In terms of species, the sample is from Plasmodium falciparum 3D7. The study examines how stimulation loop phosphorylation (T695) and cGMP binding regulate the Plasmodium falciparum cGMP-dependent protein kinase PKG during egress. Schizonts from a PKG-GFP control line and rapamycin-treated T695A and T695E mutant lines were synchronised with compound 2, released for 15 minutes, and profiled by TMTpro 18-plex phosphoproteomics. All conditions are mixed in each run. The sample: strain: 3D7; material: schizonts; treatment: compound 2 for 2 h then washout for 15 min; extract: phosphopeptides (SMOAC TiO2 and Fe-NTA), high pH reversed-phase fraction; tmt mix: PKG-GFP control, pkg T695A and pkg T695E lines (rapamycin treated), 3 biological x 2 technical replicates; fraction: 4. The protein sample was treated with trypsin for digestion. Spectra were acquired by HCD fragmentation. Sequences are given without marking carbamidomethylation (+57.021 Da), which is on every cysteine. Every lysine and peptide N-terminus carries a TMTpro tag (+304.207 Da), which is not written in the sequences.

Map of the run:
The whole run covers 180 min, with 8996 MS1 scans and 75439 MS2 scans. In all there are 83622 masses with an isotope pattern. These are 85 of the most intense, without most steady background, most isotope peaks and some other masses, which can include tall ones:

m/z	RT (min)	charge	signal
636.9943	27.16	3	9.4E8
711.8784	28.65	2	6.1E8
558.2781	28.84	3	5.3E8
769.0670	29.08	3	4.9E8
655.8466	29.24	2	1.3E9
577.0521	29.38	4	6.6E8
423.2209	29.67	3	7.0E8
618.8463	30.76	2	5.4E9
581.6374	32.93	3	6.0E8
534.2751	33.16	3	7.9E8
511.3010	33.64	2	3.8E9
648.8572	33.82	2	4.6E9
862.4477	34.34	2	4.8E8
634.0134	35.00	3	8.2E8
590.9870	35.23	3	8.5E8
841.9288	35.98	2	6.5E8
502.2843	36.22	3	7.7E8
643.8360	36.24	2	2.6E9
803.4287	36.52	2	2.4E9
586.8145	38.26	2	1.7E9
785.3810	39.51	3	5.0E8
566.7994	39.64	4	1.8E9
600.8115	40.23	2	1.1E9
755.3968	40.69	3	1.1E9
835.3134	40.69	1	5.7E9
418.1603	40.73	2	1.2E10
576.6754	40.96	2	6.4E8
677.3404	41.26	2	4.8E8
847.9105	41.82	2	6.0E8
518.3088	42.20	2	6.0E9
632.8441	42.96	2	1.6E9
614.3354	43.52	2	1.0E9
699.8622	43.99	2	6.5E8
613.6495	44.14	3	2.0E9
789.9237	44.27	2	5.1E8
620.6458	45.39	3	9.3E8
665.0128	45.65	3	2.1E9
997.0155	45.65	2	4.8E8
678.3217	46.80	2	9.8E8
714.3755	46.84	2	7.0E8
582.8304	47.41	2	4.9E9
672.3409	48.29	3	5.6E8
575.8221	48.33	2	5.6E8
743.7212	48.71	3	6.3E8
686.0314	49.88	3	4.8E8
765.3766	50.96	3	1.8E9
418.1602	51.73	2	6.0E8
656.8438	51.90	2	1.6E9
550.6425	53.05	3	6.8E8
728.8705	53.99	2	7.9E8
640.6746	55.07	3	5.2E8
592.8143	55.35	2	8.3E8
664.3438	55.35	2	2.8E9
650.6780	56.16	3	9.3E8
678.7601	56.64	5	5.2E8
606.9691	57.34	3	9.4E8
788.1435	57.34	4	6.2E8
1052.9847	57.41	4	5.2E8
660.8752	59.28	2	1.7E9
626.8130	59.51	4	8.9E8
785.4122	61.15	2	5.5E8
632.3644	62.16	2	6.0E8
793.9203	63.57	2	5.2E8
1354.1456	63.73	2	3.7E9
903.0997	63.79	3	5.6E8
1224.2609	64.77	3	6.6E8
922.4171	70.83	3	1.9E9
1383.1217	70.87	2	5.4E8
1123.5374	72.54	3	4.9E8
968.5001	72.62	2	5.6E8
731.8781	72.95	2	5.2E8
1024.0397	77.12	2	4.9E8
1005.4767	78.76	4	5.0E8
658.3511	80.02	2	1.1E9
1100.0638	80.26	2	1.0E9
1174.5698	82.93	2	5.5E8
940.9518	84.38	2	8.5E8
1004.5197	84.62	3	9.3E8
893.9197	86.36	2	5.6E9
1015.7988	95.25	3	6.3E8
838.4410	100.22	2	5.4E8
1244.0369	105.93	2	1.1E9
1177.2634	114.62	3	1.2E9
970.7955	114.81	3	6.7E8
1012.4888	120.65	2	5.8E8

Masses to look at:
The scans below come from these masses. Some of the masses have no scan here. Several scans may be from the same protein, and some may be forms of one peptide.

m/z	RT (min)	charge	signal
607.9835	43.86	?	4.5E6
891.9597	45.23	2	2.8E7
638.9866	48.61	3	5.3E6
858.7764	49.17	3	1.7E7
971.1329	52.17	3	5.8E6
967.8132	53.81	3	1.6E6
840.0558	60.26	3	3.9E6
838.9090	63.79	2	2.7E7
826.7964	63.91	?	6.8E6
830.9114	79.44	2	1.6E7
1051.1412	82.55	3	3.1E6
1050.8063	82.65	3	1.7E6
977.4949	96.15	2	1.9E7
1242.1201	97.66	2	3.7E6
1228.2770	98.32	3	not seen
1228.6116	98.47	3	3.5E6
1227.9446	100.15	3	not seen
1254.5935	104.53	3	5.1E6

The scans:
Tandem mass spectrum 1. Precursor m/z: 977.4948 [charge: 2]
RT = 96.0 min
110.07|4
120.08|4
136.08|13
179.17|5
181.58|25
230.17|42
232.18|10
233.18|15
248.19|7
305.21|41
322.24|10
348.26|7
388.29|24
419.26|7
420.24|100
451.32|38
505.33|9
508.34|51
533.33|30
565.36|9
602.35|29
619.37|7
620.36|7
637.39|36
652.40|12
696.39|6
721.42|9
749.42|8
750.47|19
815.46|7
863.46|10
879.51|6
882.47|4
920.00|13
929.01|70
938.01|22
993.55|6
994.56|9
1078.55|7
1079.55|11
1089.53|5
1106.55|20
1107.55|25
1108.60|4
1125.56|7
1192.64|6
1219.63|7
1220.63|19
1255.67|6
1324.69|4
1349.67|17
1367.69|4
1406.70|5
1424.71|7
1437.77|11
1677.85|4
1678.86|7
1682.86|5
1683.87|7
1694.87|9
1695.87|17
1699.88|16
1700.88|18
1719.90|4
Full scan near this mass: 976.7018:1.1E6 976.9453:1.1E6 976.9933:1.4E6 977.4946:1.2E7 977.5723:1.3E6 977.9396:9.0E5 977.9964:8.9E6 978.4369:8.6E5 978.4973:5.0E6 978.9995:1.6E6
First choice: DLS[Phospho]FNNEIEGK 99%
Protein: Vacuolar protein sorting-associated protein 9, putative (PF3D7_0815800, Q8IAZ5)
Ion assignments:
- b_1, 420.24
- y_2, 508.34
- tag ion, 305.21
- y_1, 451.32
- y_3, 637.39
- b_2, 533.33
- b_3-H3PO4, 602.35
- b_7-H3PO4 isotope, 1107.55
- b_7-H3PO4, 1106.55
- y_4, 750.47
- b_5-H3PO4, 863.46
- a_2, 505.33
- b_4-H3PO4, 749.42
- b_8-H3PO4, 1219.63
- y_3-H2O, 619.37
- y_3-NH3, 620.36
- y_6, 993.55
- y_5, 879.51
- imm. F, 120.08

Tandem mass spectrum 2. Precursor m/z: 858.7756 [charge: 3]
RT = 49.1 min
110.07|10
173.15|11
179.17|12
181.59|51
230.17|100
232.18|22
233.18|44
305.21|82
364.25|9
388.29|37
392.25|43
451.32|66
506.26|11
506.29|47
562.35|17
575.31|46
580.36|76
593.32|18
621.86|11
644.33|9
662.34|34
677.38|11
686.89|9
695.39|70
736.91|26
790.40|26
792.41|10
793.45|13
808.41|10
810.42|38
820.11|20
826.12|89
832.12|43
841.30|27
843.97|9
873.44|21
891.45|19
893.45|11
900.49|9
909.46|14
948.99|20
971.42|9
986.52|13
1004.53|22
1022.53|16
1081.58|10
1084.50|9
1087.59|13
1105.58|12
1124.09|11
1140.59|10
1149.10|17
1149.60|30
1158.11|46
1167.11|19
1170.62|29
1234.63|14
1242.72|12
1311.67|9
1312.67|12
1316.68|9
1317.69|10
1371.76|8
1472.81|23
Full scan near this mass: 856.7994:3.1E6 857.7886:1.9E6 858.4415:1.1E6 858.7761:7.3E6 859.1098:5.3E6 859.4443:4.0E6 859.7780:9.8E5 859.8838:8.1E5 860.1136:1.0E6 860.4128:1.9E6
First choice: SNSS[Phospho]QTITEKDDEK 90% / SNS[Phospho]SQTITEKDDEK 5%
Positional isomers that this scan does not fully resolve.
Protein: Vacuolar protein sorting-associated protein 9, putative (PF3D7_0815800, Q8IAZ5)
Ion assignments (best match):
- p-H3PO4^3+, 826.12
- tag ion, 305.21
- y_2, 580.36
- y_3, 695.39
- y_1, 451.32
- b_2, 506.29
- b_3-H2O, 575.31
- b_1, 392.25
- y_4, 810.42
- b_4-H3PO4, 662.34
- b_5-H3PO4, 790.40
- y_7^2+, 736.91
- y_7, 1472.81
- b_7-H3PO4, 1004.53
- b_12-H3PO4^2+, 948.99
- b_6-H3PO4, 891.45
- b_3, 593.32
- y_2-H2O, 562.35
- b_9-H3PO4, 1234.63
- y_8^2+, 793.45
- y_5, 1242.72
- b_8-H3PO4, 1105.58
- y_5^2+, 621.86
- y_3-H2O, 677.38
- y_4-H2O, 792.41
- b_7-H2O, 1084.50
- a_1, 364.25
- b_6-H2O, 971.42
- y_9^2+, 843.97
- y_6, 1371.76

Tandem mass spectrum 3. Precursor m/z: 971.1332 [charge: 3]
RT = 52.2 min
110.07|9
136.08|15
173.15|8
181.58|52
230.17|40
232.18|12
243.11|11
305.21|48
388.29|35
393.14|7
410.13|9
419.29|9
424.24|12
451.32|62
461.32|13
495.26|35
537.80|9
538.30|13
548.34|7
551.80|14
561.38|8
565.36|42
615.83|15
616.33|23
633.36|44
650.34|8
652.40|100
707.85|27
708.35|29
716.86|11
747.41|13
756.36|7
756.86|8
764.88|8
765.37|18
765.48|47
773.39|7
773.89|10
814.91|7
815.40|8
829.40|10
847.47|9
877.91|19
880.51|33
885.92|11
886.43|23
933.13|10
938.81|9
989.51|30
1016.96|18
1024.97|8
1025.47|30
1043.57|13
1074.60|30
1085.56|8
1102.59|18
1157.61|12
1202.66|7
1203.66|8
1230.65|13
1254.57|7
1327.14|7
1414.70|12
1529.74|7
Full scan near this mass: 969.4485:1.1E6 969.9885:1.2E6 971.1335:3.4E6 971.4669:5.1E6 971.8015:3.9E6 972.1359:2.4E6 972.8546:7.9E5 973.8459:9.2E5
First choice: RGDNQNLQS[Phospho]DNQNYDISNK 99%
Protein: Vacuolar protein sorting-associated protein 9, putative (PF3D7_0815800, Q8IAZ5)
Ion assignments:
- y_3, 652.40
- y_1, 451.32
- tag ion, 305.21
- y_4, 765.48
- b_3, 633.36
- y_2, 565.36
- b_6^2+, 495.26
- y_5, 880.51
- a_7, 1074.60
- b_6, 989.51
- b_10-H3PO4^2+ isotope, 708.35
- b_10-H3PO4^2+, 707.85
- b_3-NH3, 616.33
- b_7, 1102.59
- imm. Y, 136.08
- b_8^2+, 615.83
- b_7^2+, 551.80
- b_4, 747.41
- b_8, 1230.65
- y_6, 1043.57
- b_1, 461.32
- b_10-H3PO4, 1414.70
- y_7, 1157.61
- int NQ, 243.11
- b_13-H3PO4^2+, 885.92
- b_11-H3PO4^2+, 764.88
- b_7-NH3, 1085.56
- a_8 isotope, 1203.66
- b_9-H3PO4^2+, 650.34
- b_15-H3PO4^2+, 1024.97
- y_2-NH3, 548.34
- int NYD, 393.14
- a_8, 1202.66

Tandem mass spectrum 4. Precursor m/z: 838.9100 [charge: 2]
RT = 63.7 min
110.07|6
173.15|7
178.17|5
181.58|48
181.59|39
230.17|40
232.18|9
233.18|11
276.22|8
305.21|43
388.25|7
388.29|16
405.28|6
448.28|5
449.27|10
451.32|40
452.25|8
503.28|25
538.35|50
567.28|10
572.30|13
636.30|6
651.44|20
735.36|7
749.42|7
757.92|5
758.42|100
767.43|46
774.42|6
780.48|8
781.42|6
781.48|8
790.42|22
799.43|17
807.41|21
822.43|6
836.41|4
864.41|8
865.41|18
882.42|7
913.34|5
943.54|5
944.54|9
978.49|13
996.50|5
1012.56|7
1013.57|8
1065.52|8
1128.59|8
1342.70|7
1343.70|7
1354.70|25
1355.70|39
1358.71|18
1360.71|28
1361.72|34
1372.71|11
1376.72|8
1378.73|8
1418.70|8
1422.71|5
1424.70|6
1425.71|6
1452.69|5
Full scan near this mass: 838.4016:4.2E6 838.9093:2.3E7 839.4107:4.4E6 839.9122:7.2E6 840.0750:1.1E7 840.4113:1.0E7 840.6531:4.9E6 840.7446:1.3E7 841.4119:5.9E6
First choice: M[Oxidation]DS[Phospho]YEISK 99%
Protein: Vacuolar protein sorting-associated protein 9, putative (PF3D7_0815800, Q8IAZ5)
Ion assignments:
- y_2, 538.35
- tag ion, 305.21
- y_1, 451.32
- b_2-CH4SO, 503.28
- y_3, 651.44
- b_2, 567.28
- b_1, 452.25
- y_6-H3PO4 isotope, 1013.57
- y_4, 780.48
- y_6-H3PO4, 1012.56
- b_3-H3PO4, 636.30
- y_5, 943.54

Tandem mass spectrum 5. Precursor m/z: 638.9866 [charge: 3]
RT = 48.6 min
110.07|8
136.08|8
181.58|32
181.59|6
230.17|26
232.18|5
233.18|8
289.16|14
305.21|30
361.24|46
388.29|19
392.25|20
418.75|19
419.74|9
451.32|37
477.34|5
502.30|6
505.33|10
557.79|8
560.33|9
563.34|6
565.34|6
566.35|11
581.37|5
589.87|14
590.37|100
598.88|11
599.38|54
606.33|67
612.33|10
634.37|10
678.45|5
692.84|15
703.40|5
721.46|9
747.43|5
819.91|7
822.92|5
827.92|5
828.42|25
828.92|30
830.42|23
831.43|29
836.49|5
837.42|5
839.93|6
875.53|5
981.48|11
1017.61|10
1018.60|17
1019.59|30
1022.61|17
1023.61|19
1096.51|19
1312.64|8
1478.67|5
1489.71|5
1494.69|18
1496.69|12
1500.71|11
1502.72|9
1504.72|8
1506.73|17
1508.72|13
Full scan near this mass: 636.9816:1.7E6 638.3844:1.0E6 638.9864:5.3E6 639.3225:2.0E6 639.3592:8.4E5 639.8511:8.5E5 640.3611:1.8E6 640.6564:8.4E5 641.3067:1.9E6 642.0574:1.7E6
First choice: SIES[Phospho]YDDNRK 99%
Protein: CG2-related protein, putative (PF3D7_1232500, A0A144A1B9)
Ion assignments:
- p-H3PO4^3+, 606.33
- y_3^2+, 361.24
- y_1, 451.32
- tag ion, 305.21
- b_1, 392.25
- y_4^2+, 418.75
- b_7-H3PO4, 1096.51
- b_6-H3PO4, 981.48
- b_2, 505.33
- b_3, 634.37
- y_3, 721.46
- y_8-H3PO4, 1312.64
- imm. Y, 136.08
- y_6^2+, 557.79
- a_2, 477.34
- b_4-H3PO4, 703.40
- y_4, 836.49

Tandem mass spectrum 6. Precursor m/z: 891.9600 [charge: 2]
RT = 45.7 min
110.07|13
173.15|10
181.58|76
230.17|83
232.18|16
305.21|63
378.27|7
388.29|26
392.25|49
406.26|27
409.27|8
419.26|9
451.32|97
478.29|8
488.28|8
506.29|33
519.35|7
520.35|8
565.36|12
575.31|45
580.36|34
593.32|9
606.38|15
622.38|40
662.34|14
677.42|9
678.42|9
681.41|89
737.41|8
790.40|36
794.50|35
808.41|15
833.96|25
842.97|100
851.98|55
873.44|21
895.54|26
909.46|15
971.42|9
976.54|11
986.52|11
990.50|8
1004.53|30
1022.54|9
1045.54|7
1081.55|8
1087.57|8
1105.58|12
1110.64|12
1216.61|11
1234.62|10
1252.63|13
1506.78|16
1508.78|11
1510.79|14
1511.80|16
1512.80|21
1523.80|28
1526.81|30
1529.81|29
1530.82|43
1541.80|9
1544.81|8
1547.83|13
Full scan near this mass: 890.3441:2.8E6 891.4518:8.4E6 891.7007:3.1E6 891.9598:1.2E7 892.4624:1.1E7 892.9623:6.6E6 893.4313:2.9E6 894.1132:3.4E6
Relative to scan 2, this peptide measures about 791.40 Da lighter. Recurring here: that scan's b_1, b_2, y_1 and y_2. Moved by the same mass: scan 2's y_7 to 681.41 (y_3 here).
First choice: SNS[Phospho]SQTITEK 60% / SNSS[Phospho]QTITEK 35%
Positional isomers that this scan does not fully resolve.
Protein: Vacuolar protein sorting-associated protein 9, putative (PF3D7_0815800, Q8IAZ5)
Ion assignments (best match):
- p-H3PO4^2+, 842.97
- y_1, 451.32
- y_3, 681.41
- tag ion, 305.21
- b_1, 392.25
- b_3-H3PO4, 575.31
- b_5-H3PO4, 790.40
- y_4, 794.50
- y_2, 580.36
- b_2, 506.29
- b_7-H3PO4, 1004.53
- y_5, 895.54
- b_4-H3PO4, 662.34
- b_8-H3PO4, 1105.58
- y_7, 1110.64
- b_9-H3PO4, 1234.62
- b_6-H2O, 971.42
- b_2-H2O, 488.28
- a_2, 478.29

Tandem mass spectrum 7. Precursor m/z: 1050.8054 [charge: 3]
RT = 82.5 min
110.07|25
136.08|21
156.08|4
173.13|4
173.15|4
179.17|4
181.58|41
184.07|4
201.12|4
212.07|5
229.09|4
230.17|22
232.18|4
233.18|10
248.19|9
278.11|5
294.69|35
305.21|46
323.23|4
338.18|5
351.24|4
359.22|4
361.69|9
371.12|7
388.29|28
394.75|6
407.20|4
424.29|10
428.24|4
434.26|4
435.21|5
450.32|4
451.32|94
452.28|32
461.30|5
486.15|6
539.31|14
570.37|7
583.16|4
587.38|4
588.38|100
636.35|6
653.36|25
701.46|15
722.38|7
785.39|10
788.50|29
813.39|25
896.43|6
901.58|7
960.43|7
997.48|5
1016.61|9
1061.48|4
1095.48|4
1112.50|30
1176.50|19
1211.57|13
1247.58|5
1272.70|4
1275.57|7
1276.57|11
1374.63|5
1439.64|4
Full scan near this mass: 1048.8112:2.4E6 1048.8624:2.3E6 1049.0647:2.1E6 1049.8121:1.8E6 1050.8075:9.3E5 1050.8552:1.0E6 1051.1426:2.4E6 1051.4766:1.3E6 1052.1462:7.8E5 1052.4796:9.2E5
First choice: FSNCM[Oxidation]TDVYNNDS[Phospho]GEDISIHK 95%
Protein: HD superfamily phosphohydrolase protein, putative (PF3D7_1239000, Q8I533)
Ion assignments:
- y_2, 588.38
- y_1, 451.32
- tag ion, 305.21
- y_2^2+, 294.69
- b_1, 452.28
- b_7-CH4SO, 1112.50
- y_4, 788.50
- b_3, 653.36
- imm. H, 110.07
- b_4, 813.39
- imm. Y, 136.08
- b_7, 1176.50
- y_3, 701.46
- b_2, 539.31
- b_8-CH4SO, 1211.57
- b_8 isotope, 1276.57
- a_4, 785.39
- a_1, 424.29
- y_6, 1016.61
- b_8, 1275.57
- y_5, 901.58
- y_2-H2O, 570.37
- b_5, 960.43
- y_4^2+, 394.75
- b_5-CH4SO, 896.43
- y_9-H3PO4^2+, 636.35
- int YN, 278.11
- b_9-CH4SO, 1374.63
- b_6-CH4SO, 997.48
- int SIH, 338.18
- a_8, 1247.58
- int IS-CO, 173.13
- int IS, 201.12
- y_3^2+, 351.24
- b_6, 1061.48
- int NN, 229.09

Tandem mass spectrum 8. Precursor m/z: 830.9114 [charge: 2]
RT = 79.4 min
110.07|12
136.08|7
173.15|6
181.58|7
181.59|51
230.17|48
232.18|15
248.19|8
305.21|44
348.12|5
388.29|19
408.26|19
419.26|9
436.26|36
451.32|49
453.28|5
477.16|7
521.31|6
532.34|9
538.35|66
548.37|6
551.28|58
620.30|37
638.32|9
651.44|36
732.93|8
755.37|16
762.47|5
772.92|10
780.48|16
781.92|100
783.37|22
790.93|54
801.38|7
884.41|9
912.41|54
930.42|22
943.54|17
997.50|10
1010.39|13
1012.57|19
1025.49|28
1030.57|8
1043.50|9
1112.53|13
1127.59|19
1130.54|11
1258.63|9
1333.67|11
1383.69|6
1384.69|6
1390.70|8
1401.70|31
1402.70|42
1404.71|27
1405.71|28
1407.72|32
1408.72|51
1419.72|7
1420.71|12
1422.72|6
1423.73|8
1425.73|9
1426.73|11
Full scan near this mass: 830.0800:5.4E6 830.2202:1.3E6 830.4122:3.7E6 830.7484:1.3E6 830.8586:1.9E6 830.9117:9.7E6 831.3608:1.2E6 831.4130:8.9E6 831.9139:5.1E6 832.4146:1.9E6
Against scan 4, the neutral mass is about 16.00 Da lighter. Recurring here: that scan's y_1, y_2, y_3, y_4 and y_5. Moved by the same mass: that scan's b_1 to 436.26, b_2 to 551.28.
First choice: MDS[Phospho]YEISK 99%
Protein: Vacuolar protein sorting-associated protein 9, putative (PF3D7_0815800, Q8IAZ5)
Ion assignments:
- p-H3PO4^2+, 781.92
- y_2, 538.35
- b_2, 551.28
- b_5-H3PO4, 912.41
- y_1, 451.32
- tag ion, 305.21
- b_3-H3PO4, 620.30
- b_1, 436.26
- y_3, 651.44
- b_6-H3PO4, 1025.49
- b_4-H3PO4, 783.37
- a_1, 408.26
- y_7-H3PO4, 1127.59
- y_6-H3PO4, 1012.57
- y_5, 943.54
- y_4, 780.48
- b_7-H3PO4, 1112.53
- b_5, 1010.39
- imm. Y, 136.08
- y_4-H2O, 762.47

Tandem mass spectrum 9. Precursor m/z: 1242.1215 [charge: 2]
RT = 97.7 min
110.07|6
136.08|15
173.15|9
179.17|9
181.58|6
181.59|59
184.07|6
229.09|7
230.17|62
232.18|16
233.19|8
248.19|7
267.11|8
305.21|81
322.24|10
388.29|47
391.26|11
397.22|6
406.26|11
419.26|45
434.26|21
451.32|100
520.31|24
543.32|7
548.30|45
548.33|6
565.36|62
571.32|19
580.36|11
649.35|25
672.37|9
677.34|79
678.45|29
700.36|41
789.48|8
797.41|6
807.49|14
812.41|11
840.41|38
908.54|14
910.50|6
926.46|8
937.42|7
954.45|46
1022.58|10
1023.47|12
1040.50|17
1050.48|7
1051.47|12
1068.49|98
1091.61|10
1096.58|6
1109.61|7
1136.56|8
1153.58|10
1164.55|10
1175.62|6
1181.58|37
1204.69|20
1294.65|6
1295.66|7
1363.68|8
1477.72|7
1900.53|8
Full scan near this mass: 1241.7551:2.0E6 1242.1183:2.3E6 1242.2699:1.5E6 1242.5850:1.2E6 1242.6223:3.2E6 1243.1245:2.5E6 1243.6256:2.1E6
First choice: NEEYNNILS[Phospho]NTELNK 99%
Protein: HD superfamily phosphohydrolase protein, putative (PF3D7_1239000, Q8I533)
Ion assignments:
- y_1, 451.32
- b_6, 1068.49
- tag ion, 305.21
- b_3, 677.34
- y_2, 565.36
- b_5, 954.45
- b_2, 548.30
- b_1, 419.26
- b_4, 840.41
- b_7, 1181.58
- y_3, 678.45
- a_3, 649.35
- a_2, 520.31
- y_8-H3PO4, 1204.69
- a_6, 1040.50
- imm. Y, 136.08
- y_4, 807.49
- y_5, 908.54
- b_6-NH3, 1051.47
- a_1, 391.26
- a_4, 812.41
- b_7-NH3, 1164.55
- a_7, 1153.58
- y_6, 1022.58
- y_7-H3PO4, 1091.61
- a_5, 926.46
- b_9-H3PO4, 1363.68
- y_4-H2O, 789.48
- b_6-H2O, 1050.48
- int NN, 229.09
- b_5-NH3, 937.42
- b_8 isotope, 1295.66
- b_10-H3PO4, 1477.72
- b_8, 1294.65
- y_2-NH3, 548.33

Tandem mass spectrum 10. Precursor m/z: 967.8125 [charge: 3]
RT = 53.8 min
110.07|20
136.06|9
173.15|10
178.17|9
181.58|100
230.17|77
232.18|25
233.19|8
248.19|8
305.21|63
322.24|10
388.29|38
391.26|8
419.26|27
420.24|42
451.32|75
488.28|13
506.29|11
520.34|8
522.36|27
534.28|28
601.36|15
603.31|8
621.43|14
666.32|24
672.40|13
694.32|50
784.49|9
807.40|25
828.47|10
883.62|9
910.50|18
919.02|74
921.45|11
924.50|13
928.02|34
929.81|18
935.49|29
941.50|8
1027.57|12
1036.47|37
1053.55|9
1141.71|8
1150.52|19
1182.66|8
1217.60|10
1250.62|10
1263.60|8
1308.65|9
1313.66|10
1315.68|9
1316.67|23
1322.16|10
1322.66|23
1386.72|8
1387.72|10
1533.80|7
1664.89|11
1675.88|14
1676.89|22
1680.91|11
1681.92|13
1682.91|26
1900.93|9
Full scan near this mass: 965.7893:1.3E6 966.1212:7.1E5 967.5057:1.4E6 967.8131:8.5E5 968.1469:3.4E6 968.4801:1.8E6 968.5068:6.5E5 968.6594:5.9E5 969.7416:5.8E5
First choice: DNCINDNISES[Phospho]NSGNKK 55% / DNCINDNIS[Phospho]ESNSGNKK 35% / DNCINDNISESNS[Phospho]GNKK 5%
Positional isomers that this scan does not fully resolve.
Protein: Vacuolar protein sorting-associated protein 9, putative (PF3D7_0815800, Q8IAZ5)
Ion assignments (best match):
- y_1, 451.32
- tag ion, 305.21
- b_3, 694.32
- b_1, 420.24
- b_6, 1036.47
- b_2, 534.28
- b_4, 807.40
- a_3, 666.32
- b_7, 1150.52
- b_5, 921.45
- a_2, 506.29
- y_2, 883.62
- y_5, 1141.71
- b_8, 1263.60
- y_8-H2O, 1533.80

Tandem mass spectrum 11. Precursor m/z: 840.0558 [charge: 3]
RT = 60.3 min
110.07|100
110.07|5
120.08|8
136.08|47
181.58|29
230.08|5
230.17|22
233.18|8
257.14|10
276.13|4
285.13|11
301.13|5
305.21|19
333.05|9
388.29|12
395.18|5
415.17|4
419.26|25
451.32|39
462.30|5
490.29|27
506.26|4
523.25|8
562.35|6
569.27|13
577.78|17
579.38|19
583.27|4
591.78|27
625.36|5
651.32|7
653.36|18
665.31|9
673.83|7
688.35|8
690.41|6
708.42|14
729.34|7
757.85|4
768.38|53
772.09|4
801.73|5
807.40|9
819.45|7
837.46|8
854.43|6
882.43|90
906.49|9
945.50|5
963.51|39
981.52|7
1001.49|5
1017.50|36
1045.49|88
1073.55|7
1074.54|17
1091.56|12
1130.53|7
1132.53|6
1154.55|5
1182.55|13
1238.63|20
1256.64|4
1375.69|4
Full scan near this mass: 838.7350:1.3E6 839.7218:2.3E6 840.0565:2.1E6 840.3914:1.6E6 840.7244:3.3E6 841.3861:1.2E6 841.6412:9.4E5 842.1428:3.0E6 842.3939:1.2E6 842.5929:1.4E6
First choice: NAYDNYHFQGS[Phospho]EEQK 99%
Protein: CG2-related protein, putative (PF3D7_1232500, A0A144A1B9)
Ion assignments:
- imm. H, 110.07
- b_5, 882.43
- b_6, 1045.49
- b_4, 768.38
- imm. Y, 136.08
- y_1, 451.32
- y_6-H3PO4, 963.51
- a_6, 1017.50
- b_7^2+, 591.78
- b_2, 490.29
- b_1, 419.26
- y_8-H3PO4, 1238.63
- tag ion, 305.21
- y_2, 579.38
- b_3, 653.36
- y_3, 708.42
- b_7, 1182.55
- y_7-H3PO4, 1091.56
- int HF, 285.13
- int HF-CO, 257.14
- y_5-H3PO4, 906.49
- b_8^2+, 665.31
- p-H3PO4^3+, 807.40
- imm. F, 120.08
- y_9-H3PO4^2+, 688.35
- y_4, 837.46
- b_9^2+, 729.34
- y_4-H2O, 819.45
- y_3-H2O, 690.41
- a_5, 854.43
- y_2-NH3, 562.35
- int YH, 301.13
- int DN, 230.08
- a_3, 625.36
- a_7, 1154.55
- a_2, 462.30
- b_10^2+, 757.85
- b_7-NH3^2+, 583.27
- int FQ, 276.13
- y_9-H3PO4, 1375.69
- int NYH, 415.17

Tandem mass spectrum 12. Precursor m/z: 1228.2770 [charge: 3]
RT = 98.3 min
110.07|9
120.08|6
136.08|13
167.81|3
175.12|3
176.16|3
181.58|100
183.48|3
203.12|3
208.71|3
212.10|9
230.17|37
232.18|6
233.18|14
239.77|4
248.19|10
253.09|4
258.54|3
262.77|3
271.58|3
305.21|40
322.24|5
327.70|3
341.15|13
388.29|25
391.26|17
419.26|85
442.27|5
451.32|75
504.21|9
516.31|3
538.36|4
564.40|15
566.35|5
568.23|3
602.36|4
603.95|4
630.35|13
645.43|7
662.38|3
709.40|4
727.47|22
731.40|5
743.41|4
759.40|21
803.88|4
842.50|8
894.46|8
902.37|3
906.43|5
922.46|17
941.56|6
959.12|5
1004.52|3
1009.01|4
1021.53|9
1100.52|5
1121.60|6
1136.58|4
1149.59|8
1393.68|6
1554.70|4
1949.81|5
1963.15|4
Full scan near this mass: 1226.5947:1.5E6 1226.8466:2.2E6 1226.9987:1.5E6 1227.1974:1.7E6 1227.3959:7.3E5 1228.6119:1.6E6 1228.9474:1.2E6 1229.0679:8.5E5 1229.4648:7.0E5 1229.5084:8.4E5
First choice: NPNEYVQQDTFKQS[Phospho]EEDVDYLK isolated at M+1 70% / NPNEYVQQDT[Phospho]FKQSEEDVDYLK isolated at M+1 25%
Positional isomers that this scan does not fully resolve.
Protein: Vacuolar protein sorting-associated protein 9, putative (PF3D7_0815800, Q8IAZ5)
Ion assignments (best match):
- b_1, 419.26
- y_1, 451.32
- tag ion, 305.21
- y_3, 727.47
- b_4, 759.40
- a_1, 391.26
- b_5, 922.46
- y_2, 564.40
- b_3, 630.35
- imm. Y, 136.08
- int PNE, 341.15
- b_6, 1021.53
- int PN, 212.10
- int PNEY, 504.21
- b_7, 1149.59
- a_5, 894.46
- y_4, 842.50
- a_7, 1121.60
- y_5, 941.56
- imm. F, 120.08
- a_4, 731.40
- a_3, 602.36
- y_13-H2O^2+, 1136.58
- b_2, 516.31

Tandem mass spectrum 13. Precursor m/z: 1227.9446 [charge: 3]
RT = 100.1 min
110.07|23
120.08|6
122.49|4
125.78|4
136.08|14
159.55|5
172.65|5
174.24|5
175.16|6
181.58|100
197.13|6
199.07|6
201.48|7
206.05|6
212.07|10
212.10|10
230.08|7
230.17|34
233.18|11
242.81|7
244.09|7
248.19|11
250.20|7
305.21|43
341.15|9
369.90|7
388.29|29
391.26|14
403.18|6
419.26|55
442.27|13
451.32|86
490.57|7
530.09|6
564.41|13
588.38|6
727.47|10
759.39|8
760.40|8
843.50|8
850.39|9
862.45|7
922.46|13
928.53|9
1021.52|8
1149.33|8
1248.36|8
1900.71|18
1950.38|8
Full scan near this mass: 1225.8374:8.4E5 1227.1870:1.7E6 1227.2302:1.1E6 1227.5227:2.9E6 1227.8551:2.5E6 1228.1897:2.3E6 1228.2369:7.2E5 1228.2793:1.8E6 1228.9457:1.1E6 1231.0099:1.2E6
First choice: NPNEYVQQDTFKQS[Phospho]EEDVDYLK 55% / NPNEYVQQDT[Phospho]FKQSEEDVDYLK 35%
Positional isomers that this scan does not fully resolve.
Protein: Vacuolar protein sorting-associated protein 9, putative (PF3D7_0815800, Q8IAZ5)
Ion assignments (best match):
- y_1, 451.32
- b_1, 419.26
- tag ion, 305.21
- imm. Y, 136.08
- a_1, 391.26
- y_2, 564.41
- b_5, 922.46
- y_3, 727.47
- int PNE, 341.15
- b_6, 1021.52
- b_4, 759.39
- imm. F, 120.08

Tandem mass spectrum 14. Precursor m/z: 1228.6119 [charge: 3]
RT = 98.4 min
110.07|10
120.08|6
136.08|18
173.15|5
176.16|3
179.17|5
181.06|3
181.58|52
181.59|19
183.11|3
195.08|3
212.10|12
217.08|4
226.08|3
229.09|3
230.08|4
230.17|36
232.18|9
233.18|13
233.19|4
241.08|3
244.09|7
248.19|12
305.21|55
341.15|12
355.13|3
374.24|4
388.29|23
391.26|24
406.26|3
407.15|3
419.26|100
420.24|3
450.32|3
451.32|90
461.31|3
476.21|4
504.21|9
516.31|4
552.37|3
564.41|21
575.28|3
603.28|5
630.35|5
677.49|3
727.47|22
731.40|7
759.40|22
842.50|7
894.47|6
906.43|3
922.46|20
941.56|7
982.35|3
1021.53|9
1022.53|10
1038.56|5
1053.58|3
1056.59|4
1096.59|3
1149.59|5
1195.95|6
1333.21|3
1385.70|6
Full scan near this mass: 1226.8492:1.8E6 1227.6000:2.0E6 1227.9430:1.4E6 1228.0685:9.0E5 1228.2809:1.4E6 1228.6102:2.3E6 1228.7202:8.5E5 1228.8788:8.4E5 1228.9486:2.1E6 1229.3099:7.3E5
First choice: NPNEYVQQDTFKQS[Phospho]EEDVDYLK isolated at M+2 75% / NPNEYVQQDT[Phospho]FKQSEEDVDYLK isolated at M+2 20%
Positional isomers that this scan does not fully resolve.
Protein: Vacuolar protein sorting-associated protein 9, putative (PF3D7_0815800, Q8IAZ5)
Ion assignments (best match):
- b_1, 419.26
- y_1, 451.32
- tag ion, 305.21
- a_1, 391.26
- b_4, 759.40
- y_3, 727.47
- y_2, 564.41
- b_5, 922.46
- imm. Y, 136.08
- int PN, 212.10
- int PNE, 341.15
- b_6 isotope, 1022.53
- b_6, 1021.53
- int PNEY, 504.21
- y_4, 842.50
- a_4, 731.40
- y_5, 941.56
- int NE, 244.09
- imm. F, 120.08
- a_5, 894.47
- b_3, 630.35
- int PNEYV, 603.28
- b_7, 1149.59
- y_6, 1056.59
- int DT, 217.08
- b_2, 516.31
- int NE-H2O, 226.08
- int NEY, 407.15
- y_13-H3PO4^2+, 1096.59

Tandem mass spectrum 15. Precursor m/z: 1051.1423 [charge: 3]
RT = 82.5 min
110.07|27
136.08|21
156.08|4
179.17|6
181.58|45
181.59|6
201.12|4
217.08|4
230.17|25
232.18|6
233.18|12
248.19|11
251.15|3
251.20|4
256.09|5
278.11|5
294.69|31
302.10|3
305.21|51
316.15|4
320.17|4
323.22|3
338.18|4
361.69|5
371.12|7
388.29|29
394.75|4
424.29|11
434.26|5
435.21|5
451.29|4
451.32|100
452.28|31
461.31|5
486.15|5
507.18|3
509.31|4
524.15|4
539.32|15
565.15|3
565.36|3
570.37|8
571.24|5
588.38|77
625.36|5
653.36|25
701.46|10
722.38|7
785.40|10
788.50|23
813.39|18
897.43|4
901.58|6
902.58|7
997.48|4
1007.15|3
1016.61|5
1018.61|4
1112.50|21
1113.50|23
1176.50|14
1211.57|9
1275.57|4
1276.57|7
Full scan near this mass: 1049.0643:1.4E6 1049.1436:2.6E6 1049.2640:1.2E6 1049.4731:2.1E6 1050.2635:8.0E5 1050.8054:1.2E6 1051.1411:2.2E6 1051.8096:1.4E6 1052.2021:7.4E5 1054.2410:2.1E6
First choice: FSNCM[Oxidation]TDVYNNDS[Phospho]GEDISIHK isolated at M+1 75% / FSNCM[Oxidation]TDVY[Phospho]NNDSGEDISIHK isolated at M+1 25%
Positional isomers that this scan does not fully resolve.
Protein: HD superfamily phosphohydrolase protein, putative (PF3D7_1239000, Q8I533)
Ion assignments (best match):
- y_1, 451.32
- y_2, 588.38
- tag ion, 305.21
- y_2^2+, 294.69
- b_1, 452.28
- imm. H, 110.07
- b_3, 653.36
- y_4, 788.50
- b_7-CH4SO isotope, 1113.50
- b_7-CH4SO, 1112.50
- imm. Y, 136.08
- b_4, 813.39
- b_2, 539.32
- b_7, 1176.50
- a_1, 424.29
- y_3, 701.46
- a_4, 785.40
- b_8-CH4SO, 1211.57
- y_2-H2O, 570.37
- y_5 isotope, 902.58
- b_8 isotope, 1276.57
- y_5, 901.58
- int YN, 278.11
- y_6, 1016.61
- a_3, 625.36
- int IS, 201.12
- int TD, 217.08
- int SIH-H2O, 320.17
- y_4^2+, 394.75
- y_5^2+, 451.29
- b_6-CH4SO, 997.48
- b_8, 1275.57
- int SIH, 338.18
- int CM[Oxidation]TD, 524.15
- int TDV, 316.15
- int GED, 302.10
- int IH, 251.15
- int YNND, 507.18

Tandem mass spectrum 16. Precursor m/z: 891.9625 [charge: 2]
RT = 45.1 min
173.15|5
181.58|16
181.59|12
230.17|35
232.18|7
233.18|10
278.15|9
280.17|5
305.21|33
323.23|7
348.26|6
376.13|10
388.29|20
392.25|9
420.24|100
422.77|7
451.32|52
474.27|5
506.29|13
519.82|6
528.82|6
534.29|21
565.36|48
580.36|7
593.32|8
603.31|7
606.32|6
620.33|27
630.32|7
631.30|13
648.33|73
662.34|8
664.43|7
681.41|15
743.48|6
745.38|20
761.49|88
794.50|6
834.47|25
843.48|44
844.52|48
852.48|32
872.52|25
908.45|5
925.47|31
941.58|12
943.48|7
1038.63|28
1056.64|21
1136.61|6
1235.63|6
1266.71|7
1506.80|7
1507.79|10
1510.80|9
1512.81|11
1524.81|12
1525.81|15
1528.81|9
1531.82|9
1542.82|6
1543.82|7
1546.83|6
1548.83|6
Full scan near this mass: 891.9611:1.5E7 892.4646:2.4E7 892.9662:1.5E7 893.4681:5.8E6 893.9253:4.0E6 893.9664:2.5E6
Relative to scan 2, the neutral mass is about 791.39 Da lighter. Recurring here: scan 2's b_1, b_2, b_3, y_1 and y_2. Shifted by that mass: scan 2's y_7 to 681.41 (y_3 here).
First choice: SNSS[Phospho]QTITEK 70% / SNSSQT[Phospho]ITEK 15%
Positional isomers that this scan does not fully resolve.
Protein: Vacuolar protein sorting-associated protein 9, putative (PF3D7_0815800, Q8IAZ5)
Ion assignments (best match):
- y_1, 451.32
- tag ion, 305.21
- y_3, 681.41
- b_2, 506.29
- b_1, 392.25
- b_4-H3PO4, 662.34
- b_3, 593.32
- y_8-H2O^2+, 630.32
- y_2, 580.36
- y_4, 794.50

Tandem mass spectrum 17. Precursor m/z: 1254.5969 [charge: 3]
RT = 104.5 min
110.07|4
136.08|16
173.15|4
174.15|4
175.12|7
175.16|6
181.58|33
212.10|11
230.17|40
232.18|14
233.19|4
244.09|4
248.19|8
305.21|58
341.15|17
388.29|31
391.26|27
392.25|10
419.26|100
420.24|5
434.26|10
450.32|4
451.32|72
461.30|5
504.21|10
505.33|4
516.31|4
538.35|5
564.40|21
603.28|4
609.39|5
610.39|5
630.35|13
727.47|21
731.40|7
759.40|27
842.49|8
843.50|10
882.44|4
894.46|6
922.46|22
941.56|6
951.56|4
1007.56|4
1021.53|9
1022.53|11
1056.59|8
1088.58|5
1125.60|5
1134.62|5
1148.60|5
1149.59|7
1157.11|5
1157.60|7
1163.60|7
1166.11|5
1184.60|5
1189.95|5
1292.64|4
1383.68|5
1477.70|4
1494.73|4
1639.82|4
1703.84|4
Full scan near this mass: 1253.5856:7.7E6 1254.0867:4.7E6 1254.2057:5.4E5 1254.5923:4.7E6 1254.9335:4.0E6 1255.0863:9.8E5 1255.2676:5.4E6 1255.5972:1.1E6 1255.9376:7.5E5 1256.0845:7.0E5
First choice: NPNEYVQQDT[Phospho]FKQS[Phospho]EEDVDYLK 99%
Protein: Vacuolar protein sorting-associated protein 9, putative (PF3D7_0815800, Q8IAZ5)
Ion assignments:
- b_1, 419.26
- y_1, 451.32
- tag ion, 305.21
- a_1, 391.26
- b_4, 759.40
- b_5, 922.46
- y_2, 564.40
- y_3, 727.47
- int PNE, 341.15
- imm. Y, 136.08
- b_3, 630.35
- int PN, 212.10
- b_6 isotope, 1022.53
- int PNEY, 504.21
- b_6, 1021.53
- y_4, 842.49
- y_6, 1056.59
- a_4, 731.40
- b_7, 1149.59
- y_5, 941.56
- a_5, 894.46
- b_2, 516.31
- int PNEYV, 603.28
- int NE, 244.09

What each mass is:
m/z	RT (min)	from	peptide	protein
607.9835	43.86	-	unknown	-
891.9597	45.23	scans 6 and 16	SNSS[Phospho]QTITEK (site uncertain)	Vacuolar protein sorting-associated protein 9, putative (Q8IAZ5)
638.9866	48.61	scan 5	SIES[Phospho]YDDNRK	CG2-related protein, putative (A0A144A1B9)
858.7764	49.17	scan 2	SNSS[Phospho]QTITEKDDEK (site uncertain)	Vacuolar protein sorting-associated protein 9, putative (Q8IAZ5)
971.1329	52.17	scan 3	RGDNQNLQS[Phospho]DNQNYDISNK	Vacuolar protein sorting-associated protein 9, putative (Q8IAZ5)
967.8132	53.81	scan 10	DNCINDNISES[Phospho]NSGNKK (site uncertain)	Vacuolar protein sorting-associated protein 9, putative (Q8IAZ5)
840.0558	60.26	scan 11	NAYDNYHFQGS[Phospho]EEQK	CG2-related protein, putative (A0A144A1B9)
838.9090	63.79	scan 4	M[Oxidation]DS[Phospho]YEISK	Vacuolar protein sorting-associated protein 9, putative (Q8IAZ5)
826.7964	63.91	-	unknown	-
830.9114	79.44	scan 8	MDS[Phospho]YEISK	Vacuolar protein sorting-associated protein 9, putative (Q8IAZ5)
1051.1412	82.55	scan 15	FSNCM[Oxidation]TDVYNNDS[Phospho]GEDISIHK isolated at M+1 (site uncertain)	HD superfamily phosphohydrolase protein, putative (Q8I533)
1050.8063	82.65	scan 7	FSNCM[Oxidation]TDVYNNDS[Phospho]GEDISIHK	HD superfamily phosphohydrolase protein, putative (Q8I533)
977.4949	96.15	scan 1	DLS[Phospho]FNNEIEGK	Vacuolar protein sorting-associated protein 9, putative (Q8IAZ5)
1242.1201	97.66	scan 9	NEEYNNILS[Phospho]NTELNK	HD superfamily phosphohydrolase protein, putative (Q8I533)
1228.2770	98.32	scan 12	NPNEYVQQDTFKQS[Phospho]EEDVDYLK isolated at M+1 (site uncertain)	Vacuolar protein sorting-associated protein 9, putative (Q8IAZ5)
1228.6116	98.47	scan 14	NPNEYVQQDTFKQS[Phospho]EEDVDYLK isolated at M+2 (site uncertain)	Vacuolar protein sorting-associated protein 9, putative (Q8IAZ5)
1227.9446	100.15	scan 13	NPNEYVQQDTFKQS[Phospho]EEDVDYLK (site uncertain)	Vacuolar protein sorting-associated protein 9, putative (Q8IAZ5)
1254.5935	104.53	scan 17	NPNEYVQQDT[Phospho]FKQS[Phospho]EEDVDYLK	Vacuolar protein sorting-associated protein 9, putative (Q8IAZ5)

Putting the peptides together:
- Scans 1, 2, 3, 4, 6, 8, 10, 12, 13, 14, 16 and 17: 7 peptides of Vacuolar protein sorting-associated protein 9, putative (PF3D7_0815800, Q8IAZ5). These scans cover residues 1269-1304, 1539-1557, 1564-1585 and 1601-1614 of its 1833 residues.
- Scans 5 and 11: 2 peptides of CG2-related protein, putative (PF3D7_1232500, A0A144A1B9). These scans cover residues 643-652 and 747-761 of its 1071 residues.
- Scans 7, 9 and 15: 2 peptides of HD superfamily phosphohydrolase protein, putative (PF3D7_1239000, Q8I533). These scans cover residues 56-76 and 173-187 of its 822 residues.